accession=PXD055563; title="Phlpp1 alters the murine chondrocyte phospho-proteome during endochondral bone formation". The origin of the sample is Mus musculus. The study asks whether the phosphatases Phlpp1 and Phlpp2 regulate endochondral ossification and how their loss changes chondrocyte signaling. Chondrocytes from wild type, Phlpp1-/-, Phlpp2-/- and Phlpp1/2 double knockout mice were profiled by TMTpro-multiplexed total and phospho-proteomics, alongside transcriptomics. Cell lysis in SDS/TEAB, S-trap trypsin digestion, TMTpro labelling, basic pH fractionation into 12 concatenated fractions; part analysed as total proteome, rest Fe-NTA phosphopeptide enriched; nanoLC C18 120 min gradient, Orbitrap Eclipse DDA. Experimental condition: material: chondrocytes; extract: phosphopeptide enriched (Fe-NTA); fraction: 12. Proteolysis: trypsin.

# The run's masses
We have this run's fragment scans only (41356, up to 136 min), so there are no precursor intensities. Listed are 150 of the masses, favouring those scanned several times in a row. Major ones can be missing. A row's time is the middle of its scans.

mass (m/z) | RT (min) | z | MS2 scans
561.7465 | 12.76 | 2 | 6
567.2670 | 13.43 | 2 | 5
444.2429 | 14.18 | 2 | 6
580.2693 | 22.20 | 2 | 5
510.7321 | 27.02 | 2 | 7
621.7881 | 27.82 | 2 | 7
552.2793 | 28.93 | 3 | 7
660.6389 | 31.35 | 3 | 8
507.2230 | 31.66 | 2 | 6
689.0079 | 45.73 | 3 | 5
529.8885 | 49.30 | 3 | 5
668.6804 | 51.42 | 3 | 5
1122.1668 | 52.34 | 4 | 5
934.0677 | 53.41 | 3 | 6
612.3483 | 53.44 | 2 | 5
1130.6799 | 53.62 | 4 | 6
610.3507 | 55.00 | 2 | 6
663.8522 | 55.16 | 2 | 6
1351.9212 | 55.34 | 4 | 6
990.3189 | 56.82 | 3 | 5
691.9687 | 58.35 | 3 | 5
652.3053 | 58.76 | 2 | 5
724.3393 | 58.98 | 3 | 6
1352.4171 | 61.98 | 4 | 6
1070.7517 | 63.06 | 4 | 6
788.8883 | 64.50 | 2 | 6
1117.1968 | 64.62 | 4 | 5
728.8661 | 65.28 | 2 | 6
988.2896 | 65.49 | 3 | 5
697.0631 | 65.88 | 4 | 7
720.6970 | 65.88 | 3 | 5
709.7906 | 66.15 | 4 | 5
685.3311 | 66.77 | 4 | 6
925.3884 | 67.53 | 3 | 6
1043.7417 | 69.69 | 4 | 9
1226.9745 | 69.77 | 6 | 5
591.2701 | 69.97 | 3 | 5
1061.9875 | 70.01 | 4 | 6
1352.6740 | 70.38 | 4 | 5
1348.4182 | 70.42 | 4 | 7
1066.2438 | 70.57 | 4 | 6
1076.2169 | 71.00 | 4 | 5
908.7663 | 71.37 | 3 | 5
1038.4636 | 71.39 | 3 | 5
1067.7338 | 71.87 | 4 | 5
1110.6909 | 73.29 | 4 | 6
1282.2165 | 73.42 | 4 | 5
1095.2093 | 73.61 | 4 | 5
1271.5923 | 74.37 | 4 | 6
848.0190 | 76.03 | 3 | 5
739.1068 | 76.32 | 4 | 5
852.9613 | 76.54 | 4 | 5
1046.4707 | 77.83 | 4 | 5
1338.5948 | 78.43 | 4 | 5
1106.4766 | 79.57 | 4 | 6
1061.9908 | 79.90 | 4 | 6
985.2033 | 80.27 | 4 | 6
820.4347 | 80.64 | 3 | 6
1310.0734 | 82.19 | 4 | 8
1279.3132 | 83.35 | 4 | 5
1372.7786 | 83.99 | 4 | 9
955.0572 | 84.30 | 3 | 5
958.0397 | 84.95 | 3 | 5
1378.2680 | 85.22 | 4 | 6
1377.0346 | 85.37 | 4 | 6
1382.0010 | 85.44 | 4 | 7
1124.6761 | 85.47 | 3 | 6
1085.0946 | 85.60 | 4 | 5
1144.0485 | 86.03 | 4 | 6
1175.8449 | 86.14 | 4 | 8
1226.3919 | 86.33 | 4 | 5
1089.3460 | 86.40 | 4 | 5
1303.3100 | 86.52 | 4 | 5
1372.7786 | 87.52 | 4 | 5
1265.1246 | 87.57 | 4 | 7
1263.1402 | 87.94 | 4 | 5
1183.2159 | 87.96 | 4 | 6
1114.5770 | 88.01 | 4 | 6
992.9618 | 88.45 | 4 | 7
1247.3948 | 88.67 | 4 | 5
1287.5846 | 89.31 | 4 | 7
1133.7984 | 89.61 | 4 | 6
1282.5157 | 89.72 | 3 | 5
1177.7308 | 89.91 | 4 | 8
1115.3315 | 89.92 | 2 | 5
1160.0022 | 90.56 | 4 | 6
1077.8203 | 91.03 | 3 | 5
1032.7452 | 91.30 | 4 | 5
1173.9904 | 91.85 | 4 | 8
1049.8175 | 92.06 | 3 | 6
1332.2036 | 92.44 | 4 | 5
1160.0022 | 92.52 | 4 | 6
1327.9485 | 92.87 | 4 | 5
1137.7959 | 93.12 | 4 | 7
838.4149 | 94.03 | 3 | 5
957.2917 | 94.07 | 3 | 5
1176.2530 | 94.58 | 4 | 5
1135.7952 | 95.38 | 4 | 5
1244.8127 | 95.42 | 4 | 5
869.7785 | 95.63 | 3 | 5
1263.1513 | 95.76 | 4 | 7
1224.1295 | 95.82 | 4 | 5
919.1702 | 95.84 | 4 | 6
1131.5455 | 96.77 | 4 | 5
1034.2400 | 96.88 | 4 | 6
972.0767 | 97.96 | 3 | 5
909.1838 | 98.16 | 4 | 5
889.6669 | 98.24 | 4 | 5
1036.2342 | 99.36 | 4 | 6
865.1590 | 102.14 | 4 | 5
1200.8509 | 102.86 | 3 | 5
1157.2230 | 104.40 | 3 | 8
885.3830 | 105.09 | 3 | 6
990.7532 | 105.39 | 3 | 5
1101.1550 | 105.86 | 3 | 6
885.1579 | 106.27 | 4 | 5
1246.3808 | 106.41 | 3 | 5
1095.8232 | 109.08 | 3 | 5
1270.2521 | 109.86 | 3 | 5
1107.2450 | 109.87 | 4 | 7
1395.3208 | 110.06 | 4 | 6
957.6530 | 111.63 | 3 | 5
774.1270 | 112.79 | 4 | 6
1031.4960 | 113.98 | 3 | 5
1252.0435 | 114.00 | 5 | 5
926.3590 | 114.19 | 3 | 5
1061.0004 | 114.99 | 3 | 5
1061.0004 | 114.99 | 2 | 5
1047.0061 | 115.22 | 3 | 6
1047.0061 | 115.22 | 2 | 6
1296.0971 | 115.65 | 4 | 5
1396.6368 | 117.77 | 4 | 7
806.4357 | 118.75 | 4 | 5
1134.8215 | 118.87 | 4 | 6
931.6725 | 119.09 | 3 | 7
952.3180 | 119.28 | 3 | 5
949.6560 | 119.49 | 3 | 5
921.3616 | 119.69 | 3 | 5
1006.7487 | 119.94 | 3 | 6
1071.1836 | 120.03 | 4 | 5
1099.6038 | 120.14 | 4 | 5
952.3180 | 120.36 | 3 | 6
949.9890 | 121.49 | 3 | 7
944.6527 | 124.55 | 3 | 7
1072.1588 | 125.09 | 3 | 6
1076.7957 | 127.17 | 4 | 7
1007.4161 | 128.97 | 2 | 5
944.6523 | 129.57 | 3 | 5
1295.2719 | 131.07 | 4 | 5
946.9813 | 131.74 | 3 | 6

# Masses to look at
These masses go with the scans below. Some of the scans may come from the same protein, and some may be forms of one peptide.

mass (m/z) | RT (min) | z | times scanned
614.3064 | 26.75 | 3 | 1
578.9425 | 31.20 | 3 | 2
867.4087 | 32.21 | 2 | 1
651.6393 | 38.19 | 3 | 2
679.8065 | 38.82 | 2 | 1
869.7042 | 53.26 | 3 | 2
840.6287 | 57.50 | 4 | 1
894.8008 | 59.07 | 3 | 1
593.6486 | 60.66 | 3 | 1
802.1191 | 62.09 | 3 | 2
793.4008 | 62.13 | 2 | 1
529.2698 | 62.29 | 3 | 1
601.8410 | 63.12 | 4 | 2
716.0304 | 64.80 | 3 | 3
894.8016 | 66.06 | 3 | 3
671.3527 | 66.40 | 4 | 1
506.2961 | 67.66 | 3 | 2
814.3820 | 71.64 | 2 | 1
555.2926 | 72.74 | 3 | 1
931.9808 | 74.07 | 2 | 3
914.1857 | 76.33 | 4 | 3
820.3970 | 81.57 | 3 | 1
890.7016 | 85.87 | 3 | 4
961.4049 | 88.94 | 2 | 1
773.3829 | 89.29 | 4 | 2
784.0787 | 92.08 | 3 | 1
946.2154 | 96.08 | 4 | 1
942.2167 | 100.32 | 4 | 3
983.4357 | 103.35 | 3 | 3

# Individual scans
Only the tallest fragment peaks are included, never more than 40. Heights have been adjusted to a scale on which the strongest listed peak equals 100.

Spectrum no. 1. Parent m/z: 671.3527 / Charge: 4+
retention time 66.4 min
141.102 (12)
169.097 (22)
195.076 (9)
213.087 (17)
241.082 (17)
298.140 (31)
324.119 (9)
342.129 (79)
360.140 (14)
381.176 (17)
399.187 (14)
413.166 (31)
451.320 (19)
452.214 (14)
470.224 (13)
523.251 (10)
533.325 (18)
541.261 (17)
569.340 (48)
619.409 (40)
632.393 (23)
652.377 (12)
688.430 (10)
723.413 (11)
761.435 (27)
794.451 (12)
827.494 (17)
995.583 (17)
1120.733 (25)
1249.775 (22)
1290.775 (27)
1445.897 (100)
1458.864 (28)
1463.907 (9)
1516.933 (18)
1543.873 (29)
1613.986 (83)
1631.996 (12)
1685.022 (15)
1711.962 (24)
Best hit: (+42.01)-SETAPAETAAPAPVEK(+304.21)S(+79.97)PAK(+304.21)
Probability: 99%
Runners-up: none
Identified fragments:
- 141.10: AP-CO internal
- 169.10: AP internal
- 241.08: b2-H2O
- 298.14: PAE internal
- 342.13: b3-H2O
- 360.14: b3
- 399.19: ETAP internal
- 413.17: b4-H2O
- 451.32: y1
- 470.22: PAETA internal
- 541.26: PAETAA internal
- 619.41: y3
- 688.43: y4-H3PO4
- 1120.73: y5-H3PO4
- 1249.78: y6-H3PO4
- 1445.90: y8-H3PO4
- 1516.93: y9-H3PO4
- 1543.87: y8
- 1613.99: y10-H3PO4
- 1685.02: y11-H3PO4
- 1711.96: y10

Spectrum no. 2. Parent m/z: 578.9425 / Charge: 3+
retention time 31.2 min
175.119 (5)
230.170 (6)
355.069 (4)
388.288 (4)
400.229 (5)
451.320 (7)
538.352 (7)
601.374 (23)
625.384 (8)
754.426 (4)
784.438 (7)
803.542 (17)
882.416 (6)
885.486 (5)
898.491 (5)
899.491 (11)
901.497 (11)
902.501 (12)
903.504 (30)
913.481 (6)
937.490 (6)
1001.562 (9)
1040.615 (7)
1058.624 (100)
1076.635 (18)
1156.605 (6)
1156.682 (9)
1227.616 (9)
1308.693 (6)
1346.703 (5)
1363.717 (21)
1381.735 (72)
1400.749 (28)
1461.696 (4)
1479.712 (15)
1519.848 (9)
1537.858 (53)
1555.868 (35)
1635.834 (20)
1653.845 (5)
Best hit: (+304.21)-RGT(+79.97)GGS(+79.97)ESSK(+304.21) with an M+1 precursor
Probability: 90%
Runners-up: none
Identified fragments:
- 451.32: y1
- 538.35: y2
- 601.37: b3-H3PO4
- 625.38: y3
- 754.43: y4
- 882.42: b6-H3PO4
- 937.49: y7-H3PO4

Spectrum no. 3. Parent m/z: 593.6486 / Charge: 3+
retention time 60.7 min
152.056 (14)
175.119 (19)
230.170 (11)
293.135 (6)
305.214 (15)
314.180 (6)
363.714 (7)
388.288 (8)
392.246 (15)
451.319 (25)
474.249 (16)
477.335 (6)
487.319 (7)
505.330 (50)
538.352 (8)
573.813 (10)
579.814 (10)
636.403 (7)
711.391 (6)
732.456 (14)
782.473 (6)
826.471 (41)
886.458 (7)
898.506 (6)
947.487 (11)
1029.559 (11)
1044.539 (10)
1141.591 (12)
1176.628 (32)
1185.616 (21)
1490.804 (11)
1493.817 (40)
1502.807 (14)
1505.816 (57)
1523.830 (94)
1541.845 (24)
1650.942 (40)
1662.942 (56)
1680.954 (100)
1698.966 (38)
Best hit: (+304.21)-SLPPSS(+79.97)PVRPMAR
Probability: 80%
Runners-up: (+304.21)-SLPPS(+79.97)SPVRPMAR - 10%
Identified fragments (top candidate):
- 175.12: y1
- 305.21: cleaved tag
- 392.25: b1
- 474.25: y4
- 477.34: a2
- 487.32: b2-H2O
- 505.33: b2
- 826.47: y7
- 1176.63: y11-H3PO4

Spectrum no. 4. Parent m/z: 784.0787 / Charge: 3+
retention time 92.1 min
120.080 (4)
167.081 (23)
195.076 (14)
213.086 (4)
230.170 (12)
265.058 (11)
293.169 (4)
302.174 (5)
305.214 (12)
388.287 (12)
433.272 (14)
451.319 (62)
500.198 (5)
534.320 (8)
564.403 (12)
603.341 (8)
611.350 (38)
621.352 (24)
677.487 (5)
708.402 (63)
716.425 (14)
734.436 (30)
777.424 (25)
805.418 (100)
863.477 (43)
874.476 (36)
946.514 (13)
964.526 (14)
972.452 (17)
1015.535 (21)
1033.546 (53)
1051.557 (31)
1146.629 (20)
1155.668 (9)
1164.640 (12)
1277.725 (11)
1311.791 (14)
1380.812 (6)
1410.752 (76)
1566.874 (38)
Best hit: (+304.21)-QTSLETSILTPS(+79.97)PC(+57.02)K(+304.21)
Probability: 99%
Runners-up: none
Identified fragments:
- 265.06: PS(+79.97) internal
- 305.21: cleaved tag
- 433.27: b1
- 451.32: y1
- 534.32: b2
- 603.34: b3-H2O
- 611.35: y2
- 621.35: b3
- 708.40: y3
- 716.43: b4-H2O
- 734.44: b4
- 777.42: y4-H3PO4
- 863.48: b5
- 874.48: y5-H3PO4
- 946.51: b6-H2O
- 964.53: b6
- 972.45: y5
- 1033.55: b7-H2O
- 1051.56: b7
- 1146.63: b8-H2O
- 1164.64: b8
- 1277.73: b9

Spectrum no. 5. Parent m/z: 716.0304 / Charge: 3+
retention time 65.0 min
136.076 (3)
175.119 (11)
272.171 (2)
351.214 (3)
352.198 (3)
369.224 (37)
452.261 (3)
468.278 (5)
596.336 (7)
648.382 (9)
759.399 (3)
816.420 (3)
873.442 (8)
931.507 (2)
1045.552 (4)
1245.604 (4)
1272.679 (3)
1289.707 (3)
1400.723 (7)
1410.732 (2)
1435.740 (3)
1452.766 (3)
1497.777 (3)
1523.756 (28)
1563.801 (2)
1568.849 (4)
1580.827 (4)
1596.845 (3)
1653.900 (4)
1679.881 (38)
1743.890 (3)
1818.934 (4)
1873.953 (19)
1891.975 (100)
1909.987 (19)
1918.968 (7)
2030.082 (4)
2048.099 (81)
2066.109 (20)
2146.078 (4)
Best hit: (+304.21)-YQYGGLNSGRPVT(+79.97)PPR
Probability: 99%
Runners-up: none
Identified fragments:
- 136.08: imm Y
- 175.12: y1
- 272.17: y2
- 351.21: y3-H2O
- 352.20: y3-NH3
- 369.22: y3
- 452.26: y4-H3PO4
- 468.28: b1
- 596.34: b2
- 648.38: y6-H3PO4
- 759.40: b3
- 816.42: b4
- 873.44: b5
- 1289.71: y13-H3PO4
- 1400.72: b10
- 1452.77: y14-H3PO4
- 1497.78: b11
- 1568.85: a12
- 1580.83: y15-H3PO4
- 1596.85: b12
- 1679.88: b13-H3PO4
- 2146.08: precursor

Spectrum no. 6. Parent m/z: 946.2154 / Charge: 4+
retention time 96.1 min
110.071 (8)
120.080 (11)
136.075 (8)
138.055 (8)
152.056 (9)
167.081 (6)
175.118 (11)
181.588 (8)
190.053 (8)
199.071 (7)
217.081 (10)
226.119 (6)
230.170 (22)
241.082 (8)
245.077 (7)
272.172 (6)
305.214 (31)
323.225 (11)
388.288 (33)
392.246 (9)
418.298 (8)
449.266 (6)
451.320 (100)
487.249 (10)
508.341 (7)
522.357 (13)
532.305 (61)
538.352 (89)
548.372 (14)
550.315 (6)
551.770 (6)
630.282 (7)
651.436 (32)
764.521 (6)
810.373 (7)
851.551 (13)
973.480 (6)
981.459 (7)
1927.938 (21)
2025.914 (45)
Best hit: (+304.21)-SGT(+79.97)PTQDEM(+15.99)MDK(+304.21)PTSSSVDTMSLLSK(+304.21)
Probability: 85%
Runners-up: none
Identified fragments:
- 199.07: DT-H2O internal
- 217.08: DT internal
- 245.08: DE internal
- 305.21: cleaved tag
- 392.25: b1
- 449.27: b2
- 451.32: y1
- 532.31: b3-H3PO4
- 538.35: y2
- 630.28: b3
- 651.44: y3
- 764.52: y4
- 810.37: b5-H2O
- 851.55: y5
- 1927.94: b12-H3PO4
- 2025.91: b12

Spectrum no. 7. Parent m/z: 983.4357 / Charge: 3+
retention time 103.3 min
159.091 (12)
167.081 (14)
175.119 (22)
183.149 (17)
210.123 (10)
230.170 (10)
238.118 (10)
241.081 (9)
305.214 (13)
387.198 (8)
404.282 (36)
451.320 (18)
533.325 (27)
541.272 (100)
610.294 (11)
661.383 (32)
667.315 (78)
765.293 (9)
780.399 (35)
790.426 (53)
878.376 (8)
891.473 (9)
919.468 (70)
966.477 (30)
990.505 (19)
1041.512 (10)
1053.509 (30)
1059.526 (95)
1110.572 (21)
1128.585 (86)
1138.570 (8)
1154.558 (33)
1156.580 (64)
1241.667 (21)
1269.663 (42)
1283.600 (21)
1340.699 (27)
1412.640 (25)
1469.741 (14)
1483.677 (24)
Best hit: (+304.21)-VEQEEAS(+79.97)PLAEETSWLGS(+79.97)PGPDR
Probability: 99%
Runners-up: none
Identified fragments:
- 159.09: imm W
- 175.12: y1
- 305.21: cleaved tag
- 387.20: y3
- 404.28: b1
- 533.33: b2
- 541.27: y5
- 610.29: y6-H3PO4
- 661.38: b3
- 667.32: y7-H3PO4
- 765.29: y7
- 780.40: y8-H3PO4
- 790.43: b4
- 878.38: y8
- 891.47: a5
- 919.47: b5
- 966.48: y9-H3PO4
- 990.51: b6
- 1053.51: y10-H3PO4
- 1059.53: b7-H3PO4
- 1154.56: y11-H3PO4
- 1156.58: b8-H3PO4
- 1269.66: b9-H3PO4
- 1283.60: y12-H3PO4
- 1340.70: b10-H3PO4
- 1412.64: y13-H3PO4
- 1469.74: b11-H3PO4
- 1483.68: y14-H3PO4

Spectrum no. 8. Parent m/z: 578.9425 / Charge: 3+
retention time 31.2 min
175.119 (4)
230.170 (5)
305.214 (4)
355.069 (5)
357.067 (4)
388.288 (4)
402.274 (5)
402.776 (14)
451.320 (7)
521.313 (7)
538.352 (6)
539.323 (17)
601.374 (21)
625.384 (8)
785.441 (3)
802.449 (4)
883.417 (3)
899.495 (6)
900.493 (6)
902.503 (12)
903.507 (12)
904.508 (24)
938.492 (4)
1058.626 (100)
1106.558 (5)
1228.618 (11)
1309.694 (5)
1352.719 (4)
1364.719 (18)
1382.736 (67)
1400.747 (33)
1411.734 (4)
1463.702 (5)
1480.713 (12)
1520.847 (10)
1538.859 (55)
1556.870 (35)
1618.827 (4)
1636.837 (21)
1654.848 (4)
Best hit: (+304.21)-RGTGGS(+79.97)ES(+79.97)SK(+304.21) with an M+1 precursor
Probability: 35%
Runners-up: (+304.21)-RGT(+79.97)GGS(+79.97)ESSK(+304.21) with an M+1 precursor - 15%; (+304.21)-RGT(+79.97)GGSES(+79.97)SK(+304.21) with an M+1 precursor - 15%
Identified fragments (top candidate):
- 305.21: cleaved tag
- 451.32: y1
- 538.35: y2
- 601.37: b3-H2O
- 802.45: b6-H3PO4

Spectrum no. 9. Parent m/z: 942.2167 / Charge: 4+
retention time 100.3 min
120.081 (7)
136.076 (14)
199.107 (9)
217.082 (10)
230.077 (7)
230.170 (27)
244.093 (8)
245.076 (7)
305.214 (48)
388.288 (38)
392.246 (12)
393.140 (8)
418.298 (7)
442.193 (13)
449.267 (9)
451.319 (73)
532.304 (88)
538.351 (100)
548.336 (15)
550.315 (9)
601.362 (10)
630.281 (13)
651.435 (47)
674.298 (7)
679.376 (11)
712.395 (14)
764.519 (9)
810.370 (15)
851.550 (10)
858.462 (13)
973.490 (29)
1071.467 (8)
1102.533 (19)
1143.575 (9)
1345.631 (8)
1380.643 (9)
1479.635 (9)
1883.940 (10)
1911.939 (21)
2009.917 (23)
Relative to scan 6, the neutral mass is about 15.99 Da lighter. The peaks in common include that scan's b1, b2, b3, y1, y2, y3, y4 and y5. Moved by the same mass: scan 6's b12 to 2009.92.
Best hit: (+304.21)-SGT(+79.97)PTQDEMMDK(+304.21)PTSSSVDTMSLLSK(+304.21)
Probability: 98%
Runners-up: none
Identified fragments:
- 199.11: PT internal
- 217.08: DT internal
- 244.09: QD internal
- 245.08: DE internal
- 305.21: cleaved tag
- 392.25: b1
- 442.19: PTQD internal
- 449.27: b2
- 451.32: y1
- 532.30: b3-H3PO4
- 538.35: y2
- 548.34: DK(+304.21) internal
- 630.28: b3
- 651.44: y3
- 679.38: MDK(+304.21) internal
- 764.52: y4
- 810.37: b5-H2O
- 851.55: y5
- 858.46: b6-H3PO4
- 973.49: b7-H3PO4
- 1071.47: b7
- 1102.53: b8-H3PO4
- 1479.64: b11-H3PO4
- 1911.94: b12-H3PO4
- 2009.92: b12

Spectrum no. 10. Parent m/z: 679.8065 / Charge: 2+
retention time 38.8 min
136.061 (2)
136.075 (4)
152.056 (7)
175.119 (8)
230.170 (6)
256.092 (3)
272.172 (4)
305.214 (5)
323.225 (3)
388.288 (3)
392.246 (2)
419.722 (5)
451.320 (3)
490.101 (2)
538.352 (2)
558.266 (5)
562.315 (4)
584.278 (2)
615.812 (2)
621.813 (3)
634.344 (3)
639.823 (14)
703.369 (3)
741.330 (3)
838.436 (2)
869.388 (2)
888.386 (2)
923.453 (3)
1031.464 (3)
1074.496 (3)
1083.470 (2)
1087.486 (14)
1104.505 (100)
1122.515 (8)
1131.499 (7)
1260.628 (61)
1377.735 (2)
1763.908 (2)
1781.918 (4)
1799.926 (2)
Best hit: (+304.21)-SQGGS(+79.97)YGYR
Probability: 90%
Runners-up: none
Identified fragments:
- 136.08: imm Y
- 175.12: y1
- 305.21: cleaved tag
- 392.25: b1
- 558.27: y4
- 634.34: b4
- 703.37: b5-H3PO4
- 741.33: y7-H3PO4
- 869.39: y8-H3PO4
- 923.45: b7-H3PO4

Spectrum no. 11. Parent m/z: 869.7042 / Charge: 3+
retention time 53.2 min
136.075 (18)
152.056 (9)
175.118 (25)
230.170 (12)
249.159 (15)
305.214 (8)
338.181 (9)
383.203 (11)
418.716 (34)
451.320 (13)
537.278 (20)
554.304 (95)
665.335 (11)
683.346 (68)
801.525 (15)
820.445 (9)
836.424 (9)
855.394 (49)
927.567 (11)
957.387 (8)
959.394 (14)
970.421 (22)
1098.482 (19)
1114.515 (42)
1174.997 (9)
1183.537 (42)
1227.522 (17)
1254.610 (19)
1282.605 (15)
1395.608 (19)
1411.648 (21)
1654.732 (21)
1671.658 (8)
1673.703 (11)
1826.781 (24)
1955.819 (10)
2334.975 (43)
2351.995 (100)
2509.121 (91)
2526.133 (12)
Best hit: (+304.21)-MREDYDS(+79.97)VEQDGDEPGPQR
Probability: 99%
Runners-up: none
Identified fragments:
- 136.08: imm Y
- 175.12: y1
- 305.21: cleaved tag
- 383.20: y3-NH3
- 418.72: b4²⁺
- 537.28: y5-NH3
- 554.30: y5
- 665.34: y6-H2O
- 683.35: y6
- 836.42: b4
- 855.39: y8
- 959.39: y17-H3PO4²⁺
- 970.42: y9
- 1098.48: y10
- 1114.52: b6
- 1183.54: b7-H3PO4
- 1227.52: y11
- 1282.61: b8-H3PO4
- 1395.61: y13-H3PO4
- 1411.65: b9-H3PO4
- 1654.73: b11-H3PO4
- 1673.70: y15-H3PO4
- 1826.78: b13-H3PO4
- 1955.82: b14-H3PO4

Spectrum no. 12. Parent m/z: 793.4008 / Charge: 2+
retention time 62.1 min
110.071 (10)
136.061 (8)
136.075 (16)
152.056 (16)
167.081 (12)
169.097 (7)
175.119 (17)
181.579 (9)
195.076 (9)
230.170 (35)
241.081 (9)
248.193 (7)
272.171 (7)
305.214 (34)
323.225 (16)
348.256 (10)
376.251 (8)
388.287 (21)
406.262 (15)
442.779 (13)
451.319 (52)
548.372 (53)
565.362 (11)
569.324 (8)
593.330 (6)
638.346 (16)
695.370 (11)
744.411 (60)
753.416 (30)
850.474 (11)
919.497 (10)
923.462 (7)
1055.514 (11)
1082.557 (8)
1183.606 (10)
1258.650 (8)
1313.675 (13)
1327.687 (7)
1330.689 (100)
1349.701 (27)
Best hit: (+304.21)-TYS(+79.97)GPMNK(+304.21)
Probability: 99%
Runners-up: none
Identified fragments:
- 136.08: imm Y
- 305.21: cleaved tag
- 406.26: b1
- 451.32: y1
- 565.36: y2
- 569.32: b2
- 638.35: b3-H3PO4
- 695.37: b4-H3PO4
- 744.41: precursor-H3PO4²⁺
- 850.47: y5
- 919.50: y6-H3PO4
- 923.46: b6-H3PO4
- 1082.56: y7-H3PO4

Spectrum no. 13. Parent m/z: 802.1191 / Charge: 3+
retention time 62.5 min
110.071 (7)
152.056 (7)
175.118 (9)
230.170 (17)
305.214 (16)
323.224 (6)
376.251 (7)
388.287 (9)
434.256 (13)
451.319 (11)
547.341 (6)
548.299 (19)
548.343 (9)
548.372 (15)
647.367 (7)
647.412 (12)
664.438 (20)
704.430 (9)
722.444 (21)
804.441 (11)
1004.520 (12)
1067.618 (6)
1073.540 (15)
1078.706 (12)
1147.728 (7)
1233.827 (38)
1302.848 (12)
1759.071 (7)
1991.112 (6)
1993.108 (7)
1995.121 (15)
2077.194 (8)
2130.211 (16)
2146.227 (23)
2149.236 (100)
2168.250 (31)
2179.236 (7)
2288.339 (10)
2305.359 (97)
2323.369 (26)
Best hit: (+304.21)-AGDVLEDS(+79.97)PK(+304.21)RPK(+304.21)
Probability: 99%
Runners-up: none
Identified fragments:
- 305.21: cleaved tag
- 376.25: b1
- 451.32: y1
- 548.30: b3
- 548.37: y2
- 647.37: b4
- 1004.52: b7
- 1073.54: b8-H3PO4
- 1233.83: y5
- 1302.85: y6-H3PO4
- 1759.07: y10-H3PO4

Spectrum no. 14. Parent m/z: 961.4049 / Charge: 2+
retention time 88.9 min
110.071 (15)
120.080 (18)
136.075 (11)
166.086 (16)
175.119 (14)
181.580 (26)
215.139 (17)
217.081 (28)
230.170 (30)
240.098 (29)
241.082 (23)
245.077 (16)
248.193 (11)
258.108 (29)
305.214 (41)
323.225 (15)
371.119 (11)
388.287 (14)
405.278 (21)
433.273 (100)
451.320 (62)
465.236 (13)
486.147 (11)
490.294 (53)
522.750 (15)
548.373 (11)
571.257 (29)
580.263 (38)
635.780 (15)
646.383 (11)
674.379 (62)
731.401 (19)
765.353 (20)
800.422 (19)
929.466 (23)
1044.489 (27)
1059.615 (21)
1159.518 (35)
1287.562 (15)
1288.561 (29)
Best hit: (+304.21)-QGPSGS(+79.97)EDDEQELF
Probability: 98%
Runners-up: none
Identified fragments:
- 120.08: imm F
- 166.09: y1
- 217.08: ED-CO internal
- 240.10: EQ-H2O internal
- 245.08: ED internal
- 258.11: EQ internal
- 305.21: cleaved tag
- 405.28: a1
- 433.27: b1
- 490.29: b2
- 646.38: a4
- 674.38: b4
- 731.40: b5
- 800.42: b6-H3PO4
- 929.47: b7-H3PO4
- 1044.49: b8-H3PO4
- 1159.52: b9-H3PO4
- 1288.56: b10-H3PO4

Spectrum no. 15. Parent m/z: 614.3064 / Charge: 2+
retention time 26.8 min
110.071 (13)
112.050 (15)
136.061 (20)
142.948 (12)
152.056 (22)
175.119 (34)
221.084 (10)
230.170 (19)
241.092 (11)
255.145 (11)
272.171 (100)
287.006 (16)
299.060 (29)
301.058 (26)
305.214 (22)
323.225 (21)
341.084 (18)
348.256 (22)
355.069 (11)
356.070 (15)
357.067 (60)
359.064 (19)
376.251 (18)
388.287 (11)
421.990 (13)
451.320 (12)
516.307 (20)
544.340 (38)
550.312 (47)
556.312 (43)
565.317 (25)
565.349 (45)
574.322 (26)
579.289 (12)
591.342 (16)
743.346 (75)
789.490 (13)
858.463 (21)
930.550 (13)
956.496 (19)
Best hit: (+304.21)-AQSPST(+79.97)PR
Probability: 80%
Runners-up: (+304.21)-AQSPS(+79.97)TPR - 15%
Identified fragments (top candidate):
- 175.12: y1
- 255.15: y2-NH3
- 272.17: y2
- 305.21: cleaved tag
- 348.26: a1
- 376.25: b1
- 565.32: precursor-H3PO4²⁺
- 574.32: b3-NH3
- 591.34: b3
- 858.46: b6-H3PO4

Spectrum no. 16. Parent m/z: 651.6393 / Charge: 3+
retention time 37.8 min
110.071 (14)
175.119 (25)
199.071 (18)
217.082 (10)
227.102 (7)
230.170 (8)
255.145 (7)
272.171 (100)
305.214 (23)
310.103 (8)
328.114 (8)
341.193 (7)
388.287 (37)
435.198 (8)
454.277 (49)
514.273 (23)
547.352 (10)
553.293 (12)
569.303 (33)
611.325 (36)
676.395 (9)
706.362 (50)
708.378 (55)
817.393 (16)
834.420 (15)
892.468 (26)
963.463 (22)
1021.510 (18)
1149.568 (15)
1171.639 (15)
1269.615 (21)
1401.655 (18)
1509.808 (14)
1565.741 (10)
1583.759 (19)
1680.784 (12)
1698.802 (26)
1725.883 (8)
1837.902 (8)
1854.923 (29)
Best hit: (+42.01)-SSENK(+304.21)EQHDLS(+79.97)PR
Probability: 99%
Runners-up: none
Identified fragments:
- 110.07: imm H
- 175.12: y1
- 199.07: b2-H2O
- 217.08: b2
- 255.15: y2-NH3
- 272.17: y2
- 305.21: cleaved tag
- 328.11: b3-H2O
- 341.19: y3-H3PO4
- 454.28: y4-H3PO4
- 547.35: NK(+304.21) internal
- 569.30: y5-H3PO4
- 676.40: ENK(+304.21) internal
- 706.36: y6-H3PO4
- 834.42: y7-H3PO4
- 892.47: b5
- 963.46: y8-H3PO4
- 1021.51: b6
- 1149.57: b7
- 1401.66: b9
- 1509.81: y10-H3PO4
- 1583.76: b11-H3PO4
- 1725.88: y12-H3PO4

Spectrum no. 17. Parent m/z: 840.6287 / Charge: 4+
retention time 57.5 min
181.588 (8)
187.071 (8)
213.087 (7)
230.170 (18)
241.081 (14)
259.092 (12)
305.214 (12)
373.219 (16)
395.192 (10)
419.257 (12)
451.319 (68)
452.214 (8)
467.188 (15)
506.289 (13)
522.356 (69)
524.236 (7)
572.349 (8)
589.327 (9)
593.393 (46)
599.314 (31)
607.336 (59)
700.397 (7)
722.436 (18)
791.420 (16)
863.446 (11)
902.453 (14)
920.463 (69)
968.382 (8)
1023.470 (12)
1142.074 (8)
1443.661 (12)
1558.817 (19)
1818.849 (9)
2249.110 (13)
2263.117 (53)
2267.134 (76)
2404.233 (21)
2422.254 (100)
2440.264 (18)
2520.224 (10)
Best hit: (+304.21)-NSTPSEPDS(+79.97)GQGPPAEEEEGEEEAAK(+304.21)
Probability: 90%
Runners-up: none
Identified fragments:
- 187.07: EG internal
- 213.09: PD internal
- 241.08: EE-H2O internal
- 259.09: EE internal
- 305.21: cleaved tag
- 395.19: PPAE internal
- 419.26: b1
- 451.32: y1
- 506.29: b2
- 522.36: y2
- 524.24: PPAEE internal
- 589.33: b3-H2O
- 593.39: y3
- 607.34: b3
- 722.44: y4
- 791.42: b5
- 902.45: b6-H2O
- 920.46: b6
- 1443.66: b12-H3PO4
- 1818.85: y14

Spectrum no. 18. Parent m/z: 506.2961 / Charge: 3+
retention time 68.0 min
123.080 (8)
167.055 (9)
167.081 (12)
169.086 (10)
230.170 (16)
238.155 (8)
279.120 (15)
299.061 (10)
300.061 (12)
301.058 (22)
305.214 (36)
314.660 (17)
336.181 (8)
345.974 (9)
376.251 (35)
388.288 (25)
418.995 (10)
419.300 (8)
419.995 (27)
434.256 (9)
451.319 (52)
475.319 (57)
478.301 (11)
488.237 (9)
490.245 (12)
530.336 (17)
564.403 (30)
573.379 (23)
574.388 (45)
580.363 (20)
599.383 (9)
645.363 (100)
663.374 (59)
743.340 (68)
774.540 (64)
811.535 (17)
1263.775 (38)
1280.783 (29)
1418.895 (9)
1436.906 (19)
Best hit: (+304.21)-RS(+79.97)DPLLK(+304.21)
Probability: 98%
Runners-up: none
Identified fragments:
- 305.21: cleaved tag
- 314.66: b2²⁺
- 451.32: y1
- 530.34: b2-H3PO4
- 564.40: y2
- 645.36: b3-H3PO4
- 743.34: b3
- 774.54: y4

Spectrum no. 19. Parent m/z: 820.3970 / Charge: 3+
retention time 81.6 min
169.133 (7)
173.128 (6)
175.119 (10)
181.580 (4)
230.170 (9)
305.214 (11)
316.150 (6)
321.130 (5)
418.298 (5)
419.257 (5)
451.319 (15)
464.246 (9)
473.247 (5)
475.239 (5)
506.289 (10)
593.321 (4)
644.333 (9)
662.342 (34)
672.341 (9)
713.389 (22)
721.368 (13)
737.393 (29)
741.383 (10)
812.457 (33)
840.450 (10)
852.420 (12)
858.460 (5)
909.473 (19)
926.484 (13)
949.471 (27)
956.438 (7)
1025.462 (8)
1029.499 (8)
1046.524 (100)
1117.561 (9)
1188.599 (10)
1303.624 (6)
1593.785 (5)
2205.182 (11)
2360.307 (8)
Best hit: (+304.21)-NSSS(+79.97)PVSLDAAPPDSVNVYR
Probability: 98%
Runners-up: none
Identified fragments:
- 175.12: y1
- 305.21: cleaved tag
- 316.15: SLD internal
- 419.26: b1
- 475.24: y8²⁺
- 506.29: b2
- 593.32: b3
- 662.34: b4-H3PO4
- 737.39: y6
- 852.42: y7
- 858.46: b6-H3PO4
- 949.47: y8
- 956.44: b6
- 1025.46: b7-H2O
- 1029.50: y9-NH3
- 1046.52: y9
- 1117.56: y10
- 1188.60: y11
- 1303.62: y12

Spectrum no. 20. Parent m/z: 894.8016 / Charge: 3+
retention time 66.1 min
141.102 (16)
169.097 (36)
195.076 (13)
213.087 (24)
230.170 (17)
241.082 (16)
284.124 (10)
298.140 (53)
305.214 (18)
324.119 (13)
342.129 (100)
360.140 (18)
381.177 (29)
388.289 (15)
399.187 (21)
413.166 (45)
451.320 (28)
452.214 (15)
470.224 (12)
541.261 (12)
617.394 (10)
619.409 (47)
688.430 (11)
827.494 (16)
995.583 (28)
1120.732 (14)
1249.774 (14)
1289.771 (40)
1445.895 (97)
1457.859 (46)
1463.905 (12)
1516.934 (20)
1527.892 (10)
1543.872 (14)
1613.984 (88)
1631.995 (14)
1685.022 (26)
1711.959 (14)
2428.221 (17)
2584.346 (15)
The same neutral mass as scan 1, in a different charge state and at about the same time. Shared peaks include scan 1's b3, y1, y3, y8 and y10.
Best hit: (+42.01)-SETAPAETAAPAPVEK(+304.21)S(+79.97)PAK(+304.21)
Probability: 99%
Runners-up: none
Identified fragments:
- 141.10: AP-CO internal
- 169.10: AP internal
- 241.08: b2-H2O
- 298.14: PAE internal
- 305.21: cleaved tag
- 342.13: b3-H2O
- 360.14: b3
- 399.19: ETAP internal
- 413.17: b4-H2O
- 451.32: y1
- 470.22: PAETA internal
- 541.26: PAETAA internal
- 619.41: y3
- 688.43: y4-H3PO4
- 1120.73: y5-H3PO4
- 1249.77: y6-H3PO4
- 1445.90: y8-H3PO4
- 1516.93: y9-H3PO4
- 1543.87: y8
- 1613.98: y10-H3PO4
- 1685.02: y11-H3PO4
- 1711.96: y10

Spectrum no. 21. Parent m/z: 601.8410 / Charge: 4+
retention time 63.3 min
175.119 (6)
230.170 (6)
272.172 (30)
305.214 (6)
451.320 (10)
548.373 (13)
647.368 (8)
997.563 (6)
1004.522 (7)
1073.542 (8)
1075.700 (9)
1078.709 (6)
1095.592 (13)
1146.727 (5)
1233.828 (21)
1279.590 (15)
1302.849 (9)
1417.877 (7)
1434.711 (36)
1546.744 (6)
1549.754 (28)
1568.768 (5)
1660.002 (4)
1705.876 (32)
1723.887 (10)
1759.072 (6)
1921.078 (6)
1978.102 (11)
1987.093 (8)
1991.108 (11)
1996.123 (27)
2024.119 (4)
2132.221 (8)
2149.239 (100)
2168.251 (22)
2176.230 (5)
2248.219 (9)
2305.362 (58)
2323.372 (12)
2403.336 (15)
The same neutral mass as scan 13, in a different charge state. Recurring here: scan 13's b4, b7, y1, y2 and y5.
Best hit: (+304.21)-AGDVLEDS(+79.97)PK(+304.21)RPK(+304.21)
Probability: 99%
Runners-up: none
Identified fragments:
- 305.21: cleaved tag
- 451.32: y1
- 548.37: y2
- 647.37: b4
- 1004.52: b7
- 1073.54: b8-H3PO4
- 1233.83: y5
- 1302.85: y6-H3PO4
- 1417.88: y7-H3PO4
- 1660.00: y9-H3PO4
- 1759.07: y10-H3PO4

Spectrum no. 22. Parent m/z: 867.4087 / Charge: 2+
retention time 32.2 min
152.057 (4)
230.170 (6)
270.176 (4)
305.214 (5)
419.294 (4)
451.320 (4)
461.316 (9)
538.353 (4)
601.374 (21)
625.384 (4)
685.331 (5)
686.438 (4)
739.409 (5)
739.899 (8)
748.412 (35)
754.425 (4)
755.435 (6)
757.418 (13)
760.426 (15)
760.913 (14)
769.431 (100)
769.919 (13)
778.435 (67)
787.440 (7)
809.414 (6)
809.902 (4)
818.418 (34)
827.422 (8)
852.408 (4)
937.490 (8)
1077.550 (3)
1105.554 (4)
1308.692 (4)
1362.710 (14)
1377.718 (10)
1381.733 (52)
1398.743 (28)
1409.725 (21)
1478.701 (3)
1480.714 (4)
Best hit: (+304.21)-RGT(+79.97)GGS(+79.97)ESSK(+304.21)
Probability: 99%
Runners-up: none
Identified fragments:
- 305.21: cleaved tag
- 451.32: y1
- 461.32: b1
- 538.35: y2
- 601.37: b3-H3PO4
- 625.38: y3
- 754.43: y4
- 818.42: precursor-H3PO4²⁺
- 937.49: y7-H3PO4

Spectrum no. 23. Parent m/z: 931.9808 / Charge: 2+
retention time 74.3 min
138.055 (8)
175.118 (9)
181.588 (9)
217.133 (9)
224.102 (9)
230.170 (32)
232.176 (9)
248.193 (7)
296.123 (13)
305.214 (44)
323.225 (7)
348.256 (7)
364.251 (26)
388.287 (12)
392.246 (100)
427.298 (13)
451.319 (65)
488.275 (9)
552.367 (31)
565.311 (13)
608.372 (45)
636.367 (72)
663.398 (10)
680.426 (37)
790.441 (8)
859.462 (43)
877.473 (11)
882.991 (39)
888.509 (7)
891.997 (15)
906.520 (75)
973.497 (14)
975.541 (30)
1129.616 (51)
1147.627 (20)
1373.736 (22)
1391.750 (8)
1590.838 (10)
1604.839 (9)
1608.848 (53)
Best hit: (+304.21)-SPFPGS(+79.97)PEQTK(+304.21)
Probability: 99%
Runners-up: none
Identified fragments:
- 305.21: cleaved tag
- 364.25: a1
- 392.25: b1
- 451.32: y1
- 488.28: y6-H3PO4²⁺
- 552.37: y2
- 565.31: y8-H3PO4²⁺
- 608.37: a3
- 636.37: b3
- 663.40: y3-NH3
- 680.43: y3
- 790.44: b5
- 859.46: b6-H3PO4
- 882.99: precursor-H3PO4²⁺
- 888.51: y5-H2O
- 906.52: y5
- 975.54: y6-H3PO4
- 1129.62: y8-H3PO4
- 1373.74: y10-H3PO4

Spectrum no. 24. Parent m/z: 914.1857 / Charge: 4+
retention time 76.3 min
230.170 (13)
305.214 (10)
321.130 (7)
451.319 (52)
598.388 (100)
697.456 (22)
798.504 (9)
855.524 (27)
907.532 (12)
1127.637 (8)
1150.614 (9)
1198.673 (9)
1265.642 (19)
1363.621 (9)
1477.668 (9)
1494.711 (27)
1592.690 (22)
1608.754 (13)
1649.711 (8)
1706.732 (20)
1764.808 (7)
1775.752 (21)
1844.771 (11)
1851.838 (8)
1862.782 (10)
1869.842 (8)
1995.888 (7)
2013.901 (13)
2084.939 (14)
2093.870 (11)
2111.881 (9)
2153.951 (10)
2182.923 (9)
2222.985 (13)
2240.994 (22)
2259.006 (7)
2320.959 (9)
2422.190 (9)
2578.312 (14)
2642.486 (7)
Best hit: (+304.21)-LTRYS(+79.97)QDDNDGGSSSSGASSVAGSQGTVFK(+304.21)
Probability: 70%
Runners-up: (+304.21)-LT(+79.97)RYSQDDNDGGSSSSGASSVAGSQGTVFK(+304.21) - 25%
Identified fragments (top candidate):
- 305.21: cleaved tag
- 451.32: y1
- 598.39: y2
- 697.46: y3
- 798.50: y4
- 855.52: y5
- 907.53: b5-H3PO4
- 1127.64: y8
- 1150.61: b7-H3PO4
- 1198.67: y9
- 1265.64: b8-H3PO4
- 1363.62: b8
- 1477.67: b9
- 1494.71: b10-H3PO4
- 1592.69: b10
- 1608.75: b12-H3PO4
- 1649.71: b11
- 1706.73: b12
- 1775.75: b13-H2O
- 1862.78: b14-H2O
- 1869.84: b15-H3PO4
- 2013.90: b17-H3PO4
- 2084.94: b18-H3PO4
- 2093.87: b17-H2O
- 2111.88: b17
- 2182.92: b18
- 2259.01: b20-H3PO4

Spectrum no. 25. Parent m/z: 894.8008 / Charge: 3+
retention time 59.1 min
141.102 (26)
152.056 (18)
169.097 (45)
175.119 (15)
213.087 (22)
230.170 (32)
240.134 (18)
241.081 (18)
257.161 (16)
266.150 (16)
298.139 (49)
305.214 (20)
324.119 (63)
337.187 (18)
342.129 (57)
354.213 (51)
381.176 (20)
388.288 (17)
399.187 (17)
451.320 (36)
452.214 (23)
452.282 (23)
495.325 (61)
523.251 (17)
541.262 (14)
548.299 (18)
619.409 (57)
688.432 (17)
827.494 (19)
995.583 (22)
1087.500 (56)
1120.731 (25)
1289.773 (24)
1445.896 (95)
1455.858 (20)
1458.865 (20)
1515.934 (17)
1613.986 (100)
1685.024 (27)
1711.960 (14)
Same neutral mass as scan 1, in a different charge state, but 7 min earlier. The peaks in common include that scan's y1, y3 and y10.
Best hit: (+42.01)-SETAPAETAAPAPVEK(+304.21)S(+79.97)PAK(+304.21)
Probability: 90%
Runners-up: none
Identified fragments:
- 240.13: APA internal
- 241.08: b2-H2O
- 266.15: PAP internal
- 298.14: PAE internal
- 305.21: cleaved tag
- 337.19: APAP internal
- 342.13: b3-H2O
- 399.19: ETAP internal
- 451.32: y1
- 541.26: PAETAA internal
- 619.41: y3
- 688.43: y4-H3PO4
- 1120.73: y5-H3PO4
- 1445.90: y8-H3PO4
- 1613.99: y10-H3PO4
- 1685.02: y11-H3PO4
- 1711.96: y10

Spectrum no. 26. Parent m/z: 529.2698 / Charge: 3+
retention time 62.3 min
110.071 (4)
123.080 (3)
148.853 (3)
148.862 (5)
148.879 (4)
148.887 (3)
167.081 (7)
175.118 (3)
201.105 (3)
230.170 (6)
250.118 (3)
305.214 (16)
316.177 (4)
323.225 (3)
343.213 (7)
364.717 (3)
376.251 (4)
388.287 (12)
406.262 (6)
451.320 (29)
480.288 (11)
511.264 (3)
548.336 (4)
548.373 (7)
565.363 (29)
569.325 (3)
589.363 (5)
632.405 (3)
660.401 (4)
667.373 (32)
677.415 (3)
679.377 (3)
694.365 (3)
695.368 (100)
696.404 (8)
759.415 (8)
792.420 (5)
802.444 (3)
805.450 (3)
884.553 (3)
The same neutral mass as scan 12, at another charge and at about the same time. The peaks in common include scan 12's b1, b2, y1 and y2.
Best hit: (+304.21)-TYS(+79.97)GPMNK(+304.21)
Probability: 99%
Runners-up: none
Identified fragments:
- 305.21: cleaved tag
- 406.26: b1
- 451.32: y1
- 548.34: y2-NH3
- 565.36: y2
- 569.33: b2
- 679.38: y3-NH3
- 695.37: b4-H3PO4
- 696.40: y3
- 792.42: b5-H3PO4

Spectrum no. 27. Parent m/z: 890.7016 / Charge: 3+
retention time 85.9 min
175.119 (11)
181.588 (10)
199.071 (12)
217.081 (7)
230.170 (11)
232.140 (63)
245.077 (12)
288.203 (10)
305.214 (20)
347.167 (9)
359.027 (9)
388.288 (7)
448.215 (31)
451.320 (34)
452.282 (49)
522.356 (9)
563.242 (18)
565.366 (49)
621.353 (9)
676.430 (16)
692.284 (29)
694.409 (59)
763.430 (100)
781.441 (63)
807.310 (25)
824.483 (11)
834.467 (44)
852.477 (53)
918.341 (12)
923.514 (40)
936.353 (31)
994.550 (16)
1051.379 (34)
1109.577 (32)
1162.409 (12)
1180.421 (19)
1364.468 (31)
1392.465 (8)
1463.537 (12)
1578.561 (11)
Best hit: (+304.21)-FLESAAADVS(+79.97)DEDEDEDTDGR
Probability: 99%
Runners-up: none
Identified fragments:
- 175.12: y1
- 199.07: ES-H2O internal
- 217.08: ES internal
- 232.14: y2
- 245.08: DE internal
- 305.21: cleaved tag
- 347.17: y3
- 448.22: y4
- 452.28: b1
- 563.24: y5
- 565.37: b2
- 692.28: y6
- 694.41: b3
- 763.43: b4-H2O
- 781.44: b4
- 807.31: y7
- 824.48: a5
- 834.47: b5-H2O
- 852.48: b5
- 918.34: y8-H2O
- 923.51: b6
- 936.35: y8
- 994.55: b7
- 1051.38: y9
- 1109.58: b8
- 1162.41: y10-H2O
- 1180.42: y10
- 1364.47: y12-H3PO4
- 1463.54: y13-H3PO4
- 1578.56: y14-H3PO4

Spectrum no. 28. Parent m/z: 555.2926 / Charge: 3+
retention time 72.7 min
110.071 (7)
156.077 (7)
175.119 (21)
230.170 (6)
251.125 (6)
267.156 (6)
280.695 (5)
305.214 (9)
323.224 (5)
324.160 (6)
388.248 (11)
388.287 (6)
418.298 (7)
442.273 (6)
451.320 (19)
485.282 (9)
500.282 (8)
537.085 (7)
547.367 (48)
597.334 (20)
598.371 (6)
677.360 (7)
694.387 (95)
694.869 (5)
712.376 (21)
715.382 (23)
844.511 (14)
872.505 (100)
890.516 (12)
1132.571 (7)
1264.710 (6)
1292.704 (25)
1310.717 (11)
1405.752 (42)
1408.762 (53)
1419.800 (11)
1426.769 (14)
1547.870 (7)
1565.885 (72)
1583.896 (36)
Best hit: (+304.21)-VRGWS(+79.97)PPPEVR
Probability: 99%
Runners-up: none
Identified fragments:
- 175.12: y1
- 280.70: b2²⁺
- 305.21: cleaved tag
- 485.28: b6-H3PO4²⁺
- 500.28: y4
- 597.33: y5
- 677.36: y6-NH3
- 694.39: y6
- 872.51: b5-H3PO4
- 1292.70: b9-H3PO4

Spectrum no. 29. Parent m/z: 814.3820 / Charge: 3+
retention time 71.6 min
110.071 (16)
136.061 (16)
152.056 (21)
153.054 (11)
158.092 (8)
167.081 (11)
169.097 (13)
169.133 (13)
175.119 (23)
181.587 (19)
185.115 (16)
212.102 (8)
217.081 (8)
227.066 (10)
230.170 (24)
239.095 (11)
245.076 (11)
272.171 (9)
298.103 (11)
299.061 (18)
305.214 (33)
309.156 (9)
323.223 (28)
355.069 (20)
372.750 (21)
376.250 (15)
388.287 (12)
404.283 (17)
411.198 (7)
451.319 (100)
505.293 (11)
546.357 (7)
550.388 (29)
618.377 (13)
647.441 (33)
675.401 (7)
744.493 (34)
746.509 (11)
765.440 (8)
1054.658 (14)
Best hit: (+304.21)-AELGM(+15.99)NDS(+79.97)PSQS(+79.97)PPVK(+304.21)
Probability: 70%
Runners-up: (+304.21)-AELGM(+15.99)NDS(+79.97)PS(+79.97)QSPPVK(+304.21) - 15%; (+304.21)-AELGM(+15.99)NDSPS(+79.97)QS(+79.97)PPVK(+304.21) - 10%
Identified fragments (top candidate):
- 305.21: cleaved tag
- 372.75: y4²⁺
- 376.25: b1
- 451.32: y1
- 505.29: b2
- 550.39: y2
- 618.38: b3
- 647.44: y3
- 675.40: b4
- 744.49: y4

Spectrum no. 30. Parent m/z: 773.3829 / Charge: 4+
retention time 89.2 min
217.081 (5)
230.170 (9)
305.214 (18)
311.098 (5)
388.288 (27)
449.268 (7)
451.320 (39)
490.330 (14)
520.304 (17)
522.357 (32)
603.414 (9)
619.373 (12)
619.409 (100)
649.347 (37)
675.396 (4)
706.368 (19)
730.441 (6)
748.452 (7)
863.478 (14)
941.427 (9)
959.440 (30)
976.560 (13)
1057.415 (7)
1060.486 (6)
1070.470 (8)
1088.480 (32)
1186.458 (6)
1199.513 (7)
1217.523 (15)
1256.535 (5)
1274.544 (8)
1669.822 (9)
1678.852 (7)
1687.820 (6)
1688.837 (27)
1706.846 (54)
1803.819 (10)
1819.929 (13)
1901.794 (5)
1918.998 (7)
Best hit: (+304.21)-GSAEGS(+79.97)S(+79.97)DEEGK(+304.21)LVIDEPAK(+304.21)
Probability: 99%
Runners-up: none
Identified fragments:
- 305.21: cleaved tag
- 449.27: b2
- 451.32: y1
- 490.33: GK(+304.21) internal
- 520.30: b3
- 522.36: y2
- 603.41: GK(+304.21)L internal
- 619.37: EGK(+304.21) internal
- 619.41: y3
- 649.35: b4
- 706.37: b5
- 730.44: y4-H2O
- 748.45: y4
- 863.48: y5
- 976.56: y6
- 1057.42: b8-H3PO4
- 1186.46: b9-H3PO4

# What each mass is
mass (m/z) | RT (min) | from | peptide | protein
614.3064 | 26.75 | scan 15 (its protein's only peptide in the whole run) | (+304.21)-AQSPST(+79.97)PR (site uncertain) | Kank1 (rests on one peptide)
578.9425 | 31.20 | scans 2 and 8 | (+304.21)-RGT(+79.97)GGS(+79.97)ESSK(+304.21) with an M+1 precursor | Sun2
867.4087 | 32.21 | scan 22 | (+304.21)-RGT(+79.97)GGS(+79.97)ESSK(+304.21) | Sun2
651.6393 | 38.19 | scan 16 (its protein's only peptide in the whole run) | (+42.01)-SSENK(+304.21)EQHDLS(+79.97)PR | Slc26a2 (rests on one peptide)
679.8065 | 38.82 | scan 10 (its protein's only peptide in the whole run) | (+304.21)-SQGGS(+79.97)YGYR | Cirbp (rests on one peptide)
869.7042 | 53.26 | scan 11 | (+304.21)-MREDYDS(+79.97)VEQDGDEPGPQR | Rbm8a
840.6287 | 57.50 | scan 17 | (+304.21)-NSTPSEPDS(+79.97)GQGPPAEEEEGEEEAAK(+304.21) | Hdgf
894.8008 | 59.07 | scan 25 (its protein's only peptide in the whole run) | (+42.01)-SETAPAETAAPAPVEK(+304.21)S(+79.97)PAK(+304.21) | H1-5 (rests on one peptide)
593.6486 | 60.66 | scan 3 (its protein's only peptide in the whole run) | (+304.21)-SLPPSS(+79.97)PVRPMAR (site uncertain) | Creb3l1 (rests on one peptide)
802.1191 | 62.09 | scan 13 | (+304.21)-AGDVLEDS(+79.97)PK(+304.21)RPK(+304.21) | Hdgf
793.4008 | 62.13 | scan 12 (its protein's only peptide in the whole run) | (+304.21)-TYS(+79.97)GPMNK(+304.21) | Pof1b (rests on one peptide)
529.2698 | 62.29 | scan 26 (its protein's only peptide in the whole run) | (+304.21)-TYS(+79.97)GPMNK(+304.21) | Pof1b (rests on one peptide)
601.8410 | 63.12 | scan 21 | (+304.21)-AGDVLEDS(+79.97)PK(+304.21)RPK(+304.21) | Hdgf
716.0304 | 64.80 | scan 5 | (+304.21)-YQYGGLNSGRPVT(+79.97)PPR | Ppp1cb
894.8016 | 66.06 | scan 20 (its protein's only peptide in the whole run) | (+42.01)-SETAPAETAAPAPVEK(+304.21)S(+79.97)PAK(+304.21) | H1-5 (rests on one peptide)
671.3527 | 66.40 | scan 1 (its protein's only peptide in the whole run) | (+42.01)-SETAPAETAAPAPVEK(+304.21)S(+79.97)PAK(+304.21) | H1-5 (rests on one peptide)
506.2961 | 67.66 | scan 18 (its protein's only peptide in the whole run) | (+304.21)-RS(+79.97)DPLLK(+304.21) | Pcdhgc3 (rests on one peptide)
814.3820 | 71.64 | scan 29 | (+304.21)-AELGM(+15.99)NDS(+79.97)PSQS(+79.97)PPVK(+304.21) (site uncertain) | Acss2
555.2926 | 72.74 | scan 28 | (+304.21)-VRGWS(+79.97)PPPEVR | Acss2
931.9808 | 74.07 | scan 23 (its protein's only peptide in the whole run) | (+304.21)-SPFPGS(+79.97)PEQTK(+304.21) | Wdr4 (rests on one peptide)
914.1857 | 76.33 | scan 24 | (+304.21)-LTRYS(+79.97)QDDNDGGSSSSGASSVAGSQGTVFK(+304.21) (site uncertain) | Sun2
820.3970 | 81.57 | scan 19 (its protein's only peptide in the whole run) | (+304.21)-NSSS(+79.97)PVSLDAAPPDSVNVYR | Usp54 (rests on one peptide)
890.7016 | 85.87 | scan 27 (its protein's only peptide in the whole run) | (+304.21)-FLESAAADVS(+79.97)DEDEDEDTDGR | Strn (rests on one peptide)
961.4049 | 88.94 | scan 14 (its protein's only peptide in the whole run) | (+304.21)-QGPSGS(+79.97)EDDEQELF | Slc9a8 (rests on one peptide)
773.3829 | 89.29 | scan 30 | (+304.21)-GSAEGS(+79.97)S(+79.97)DEEGK(+304.21)LVIDEPAK(+304.21) | Hdgf
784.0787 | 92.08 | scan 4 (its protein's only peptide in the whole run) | (+304.21)-QTSLETSILTPS(+79.97)PC(+57.02)K(+304.21) | Tsc1 (rests on one peptide)
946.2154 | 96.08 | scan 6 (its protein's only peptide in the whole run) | (+304.21)-SGT(+79.97)PTQDEM(+15.99)MDK(+304.21)PTSSSVDTMSLLSK(+304.21) | Rprd2 (rests on one peptide)
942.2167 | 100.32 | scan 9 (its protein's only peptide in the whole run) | (+304.21)-SGT(+79.97)PTQDEMMDK(+304.21)PTSSSVDTMSLLSK(+304.21) | Rprd2 (rests on one peptide)
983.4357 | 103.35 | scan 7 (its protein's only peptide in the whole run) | (+304.21)-VEQEEAS(+79.97)PLAEETSWLGS(+79.97)PGPDR | Zkscan4 (rests on one peptide)

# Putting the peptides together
- Scans 2, 22 and 24: 2 peptides of SUN domain-containing protein 2 (Sun2, Q8BJS4). These scans cover residues 8-37 and 115-124 of its 731 residues. Scan 8 may belong here too.
- Scans 13, 17, 21 and 30: 3 peptides of Hepatoma-derived growth factor (Hdgf, P51859). These scans cover residues 127-146, 158-170 and 198-223 of its 237 residues.
- Scans 28 and 29: 2 peptides of Acetyl-coenzyme A synthetase, cytoplasmic (Acss2, Q9QXG4). These scans cover residues 26-36 and 256-271 of its 701 residues.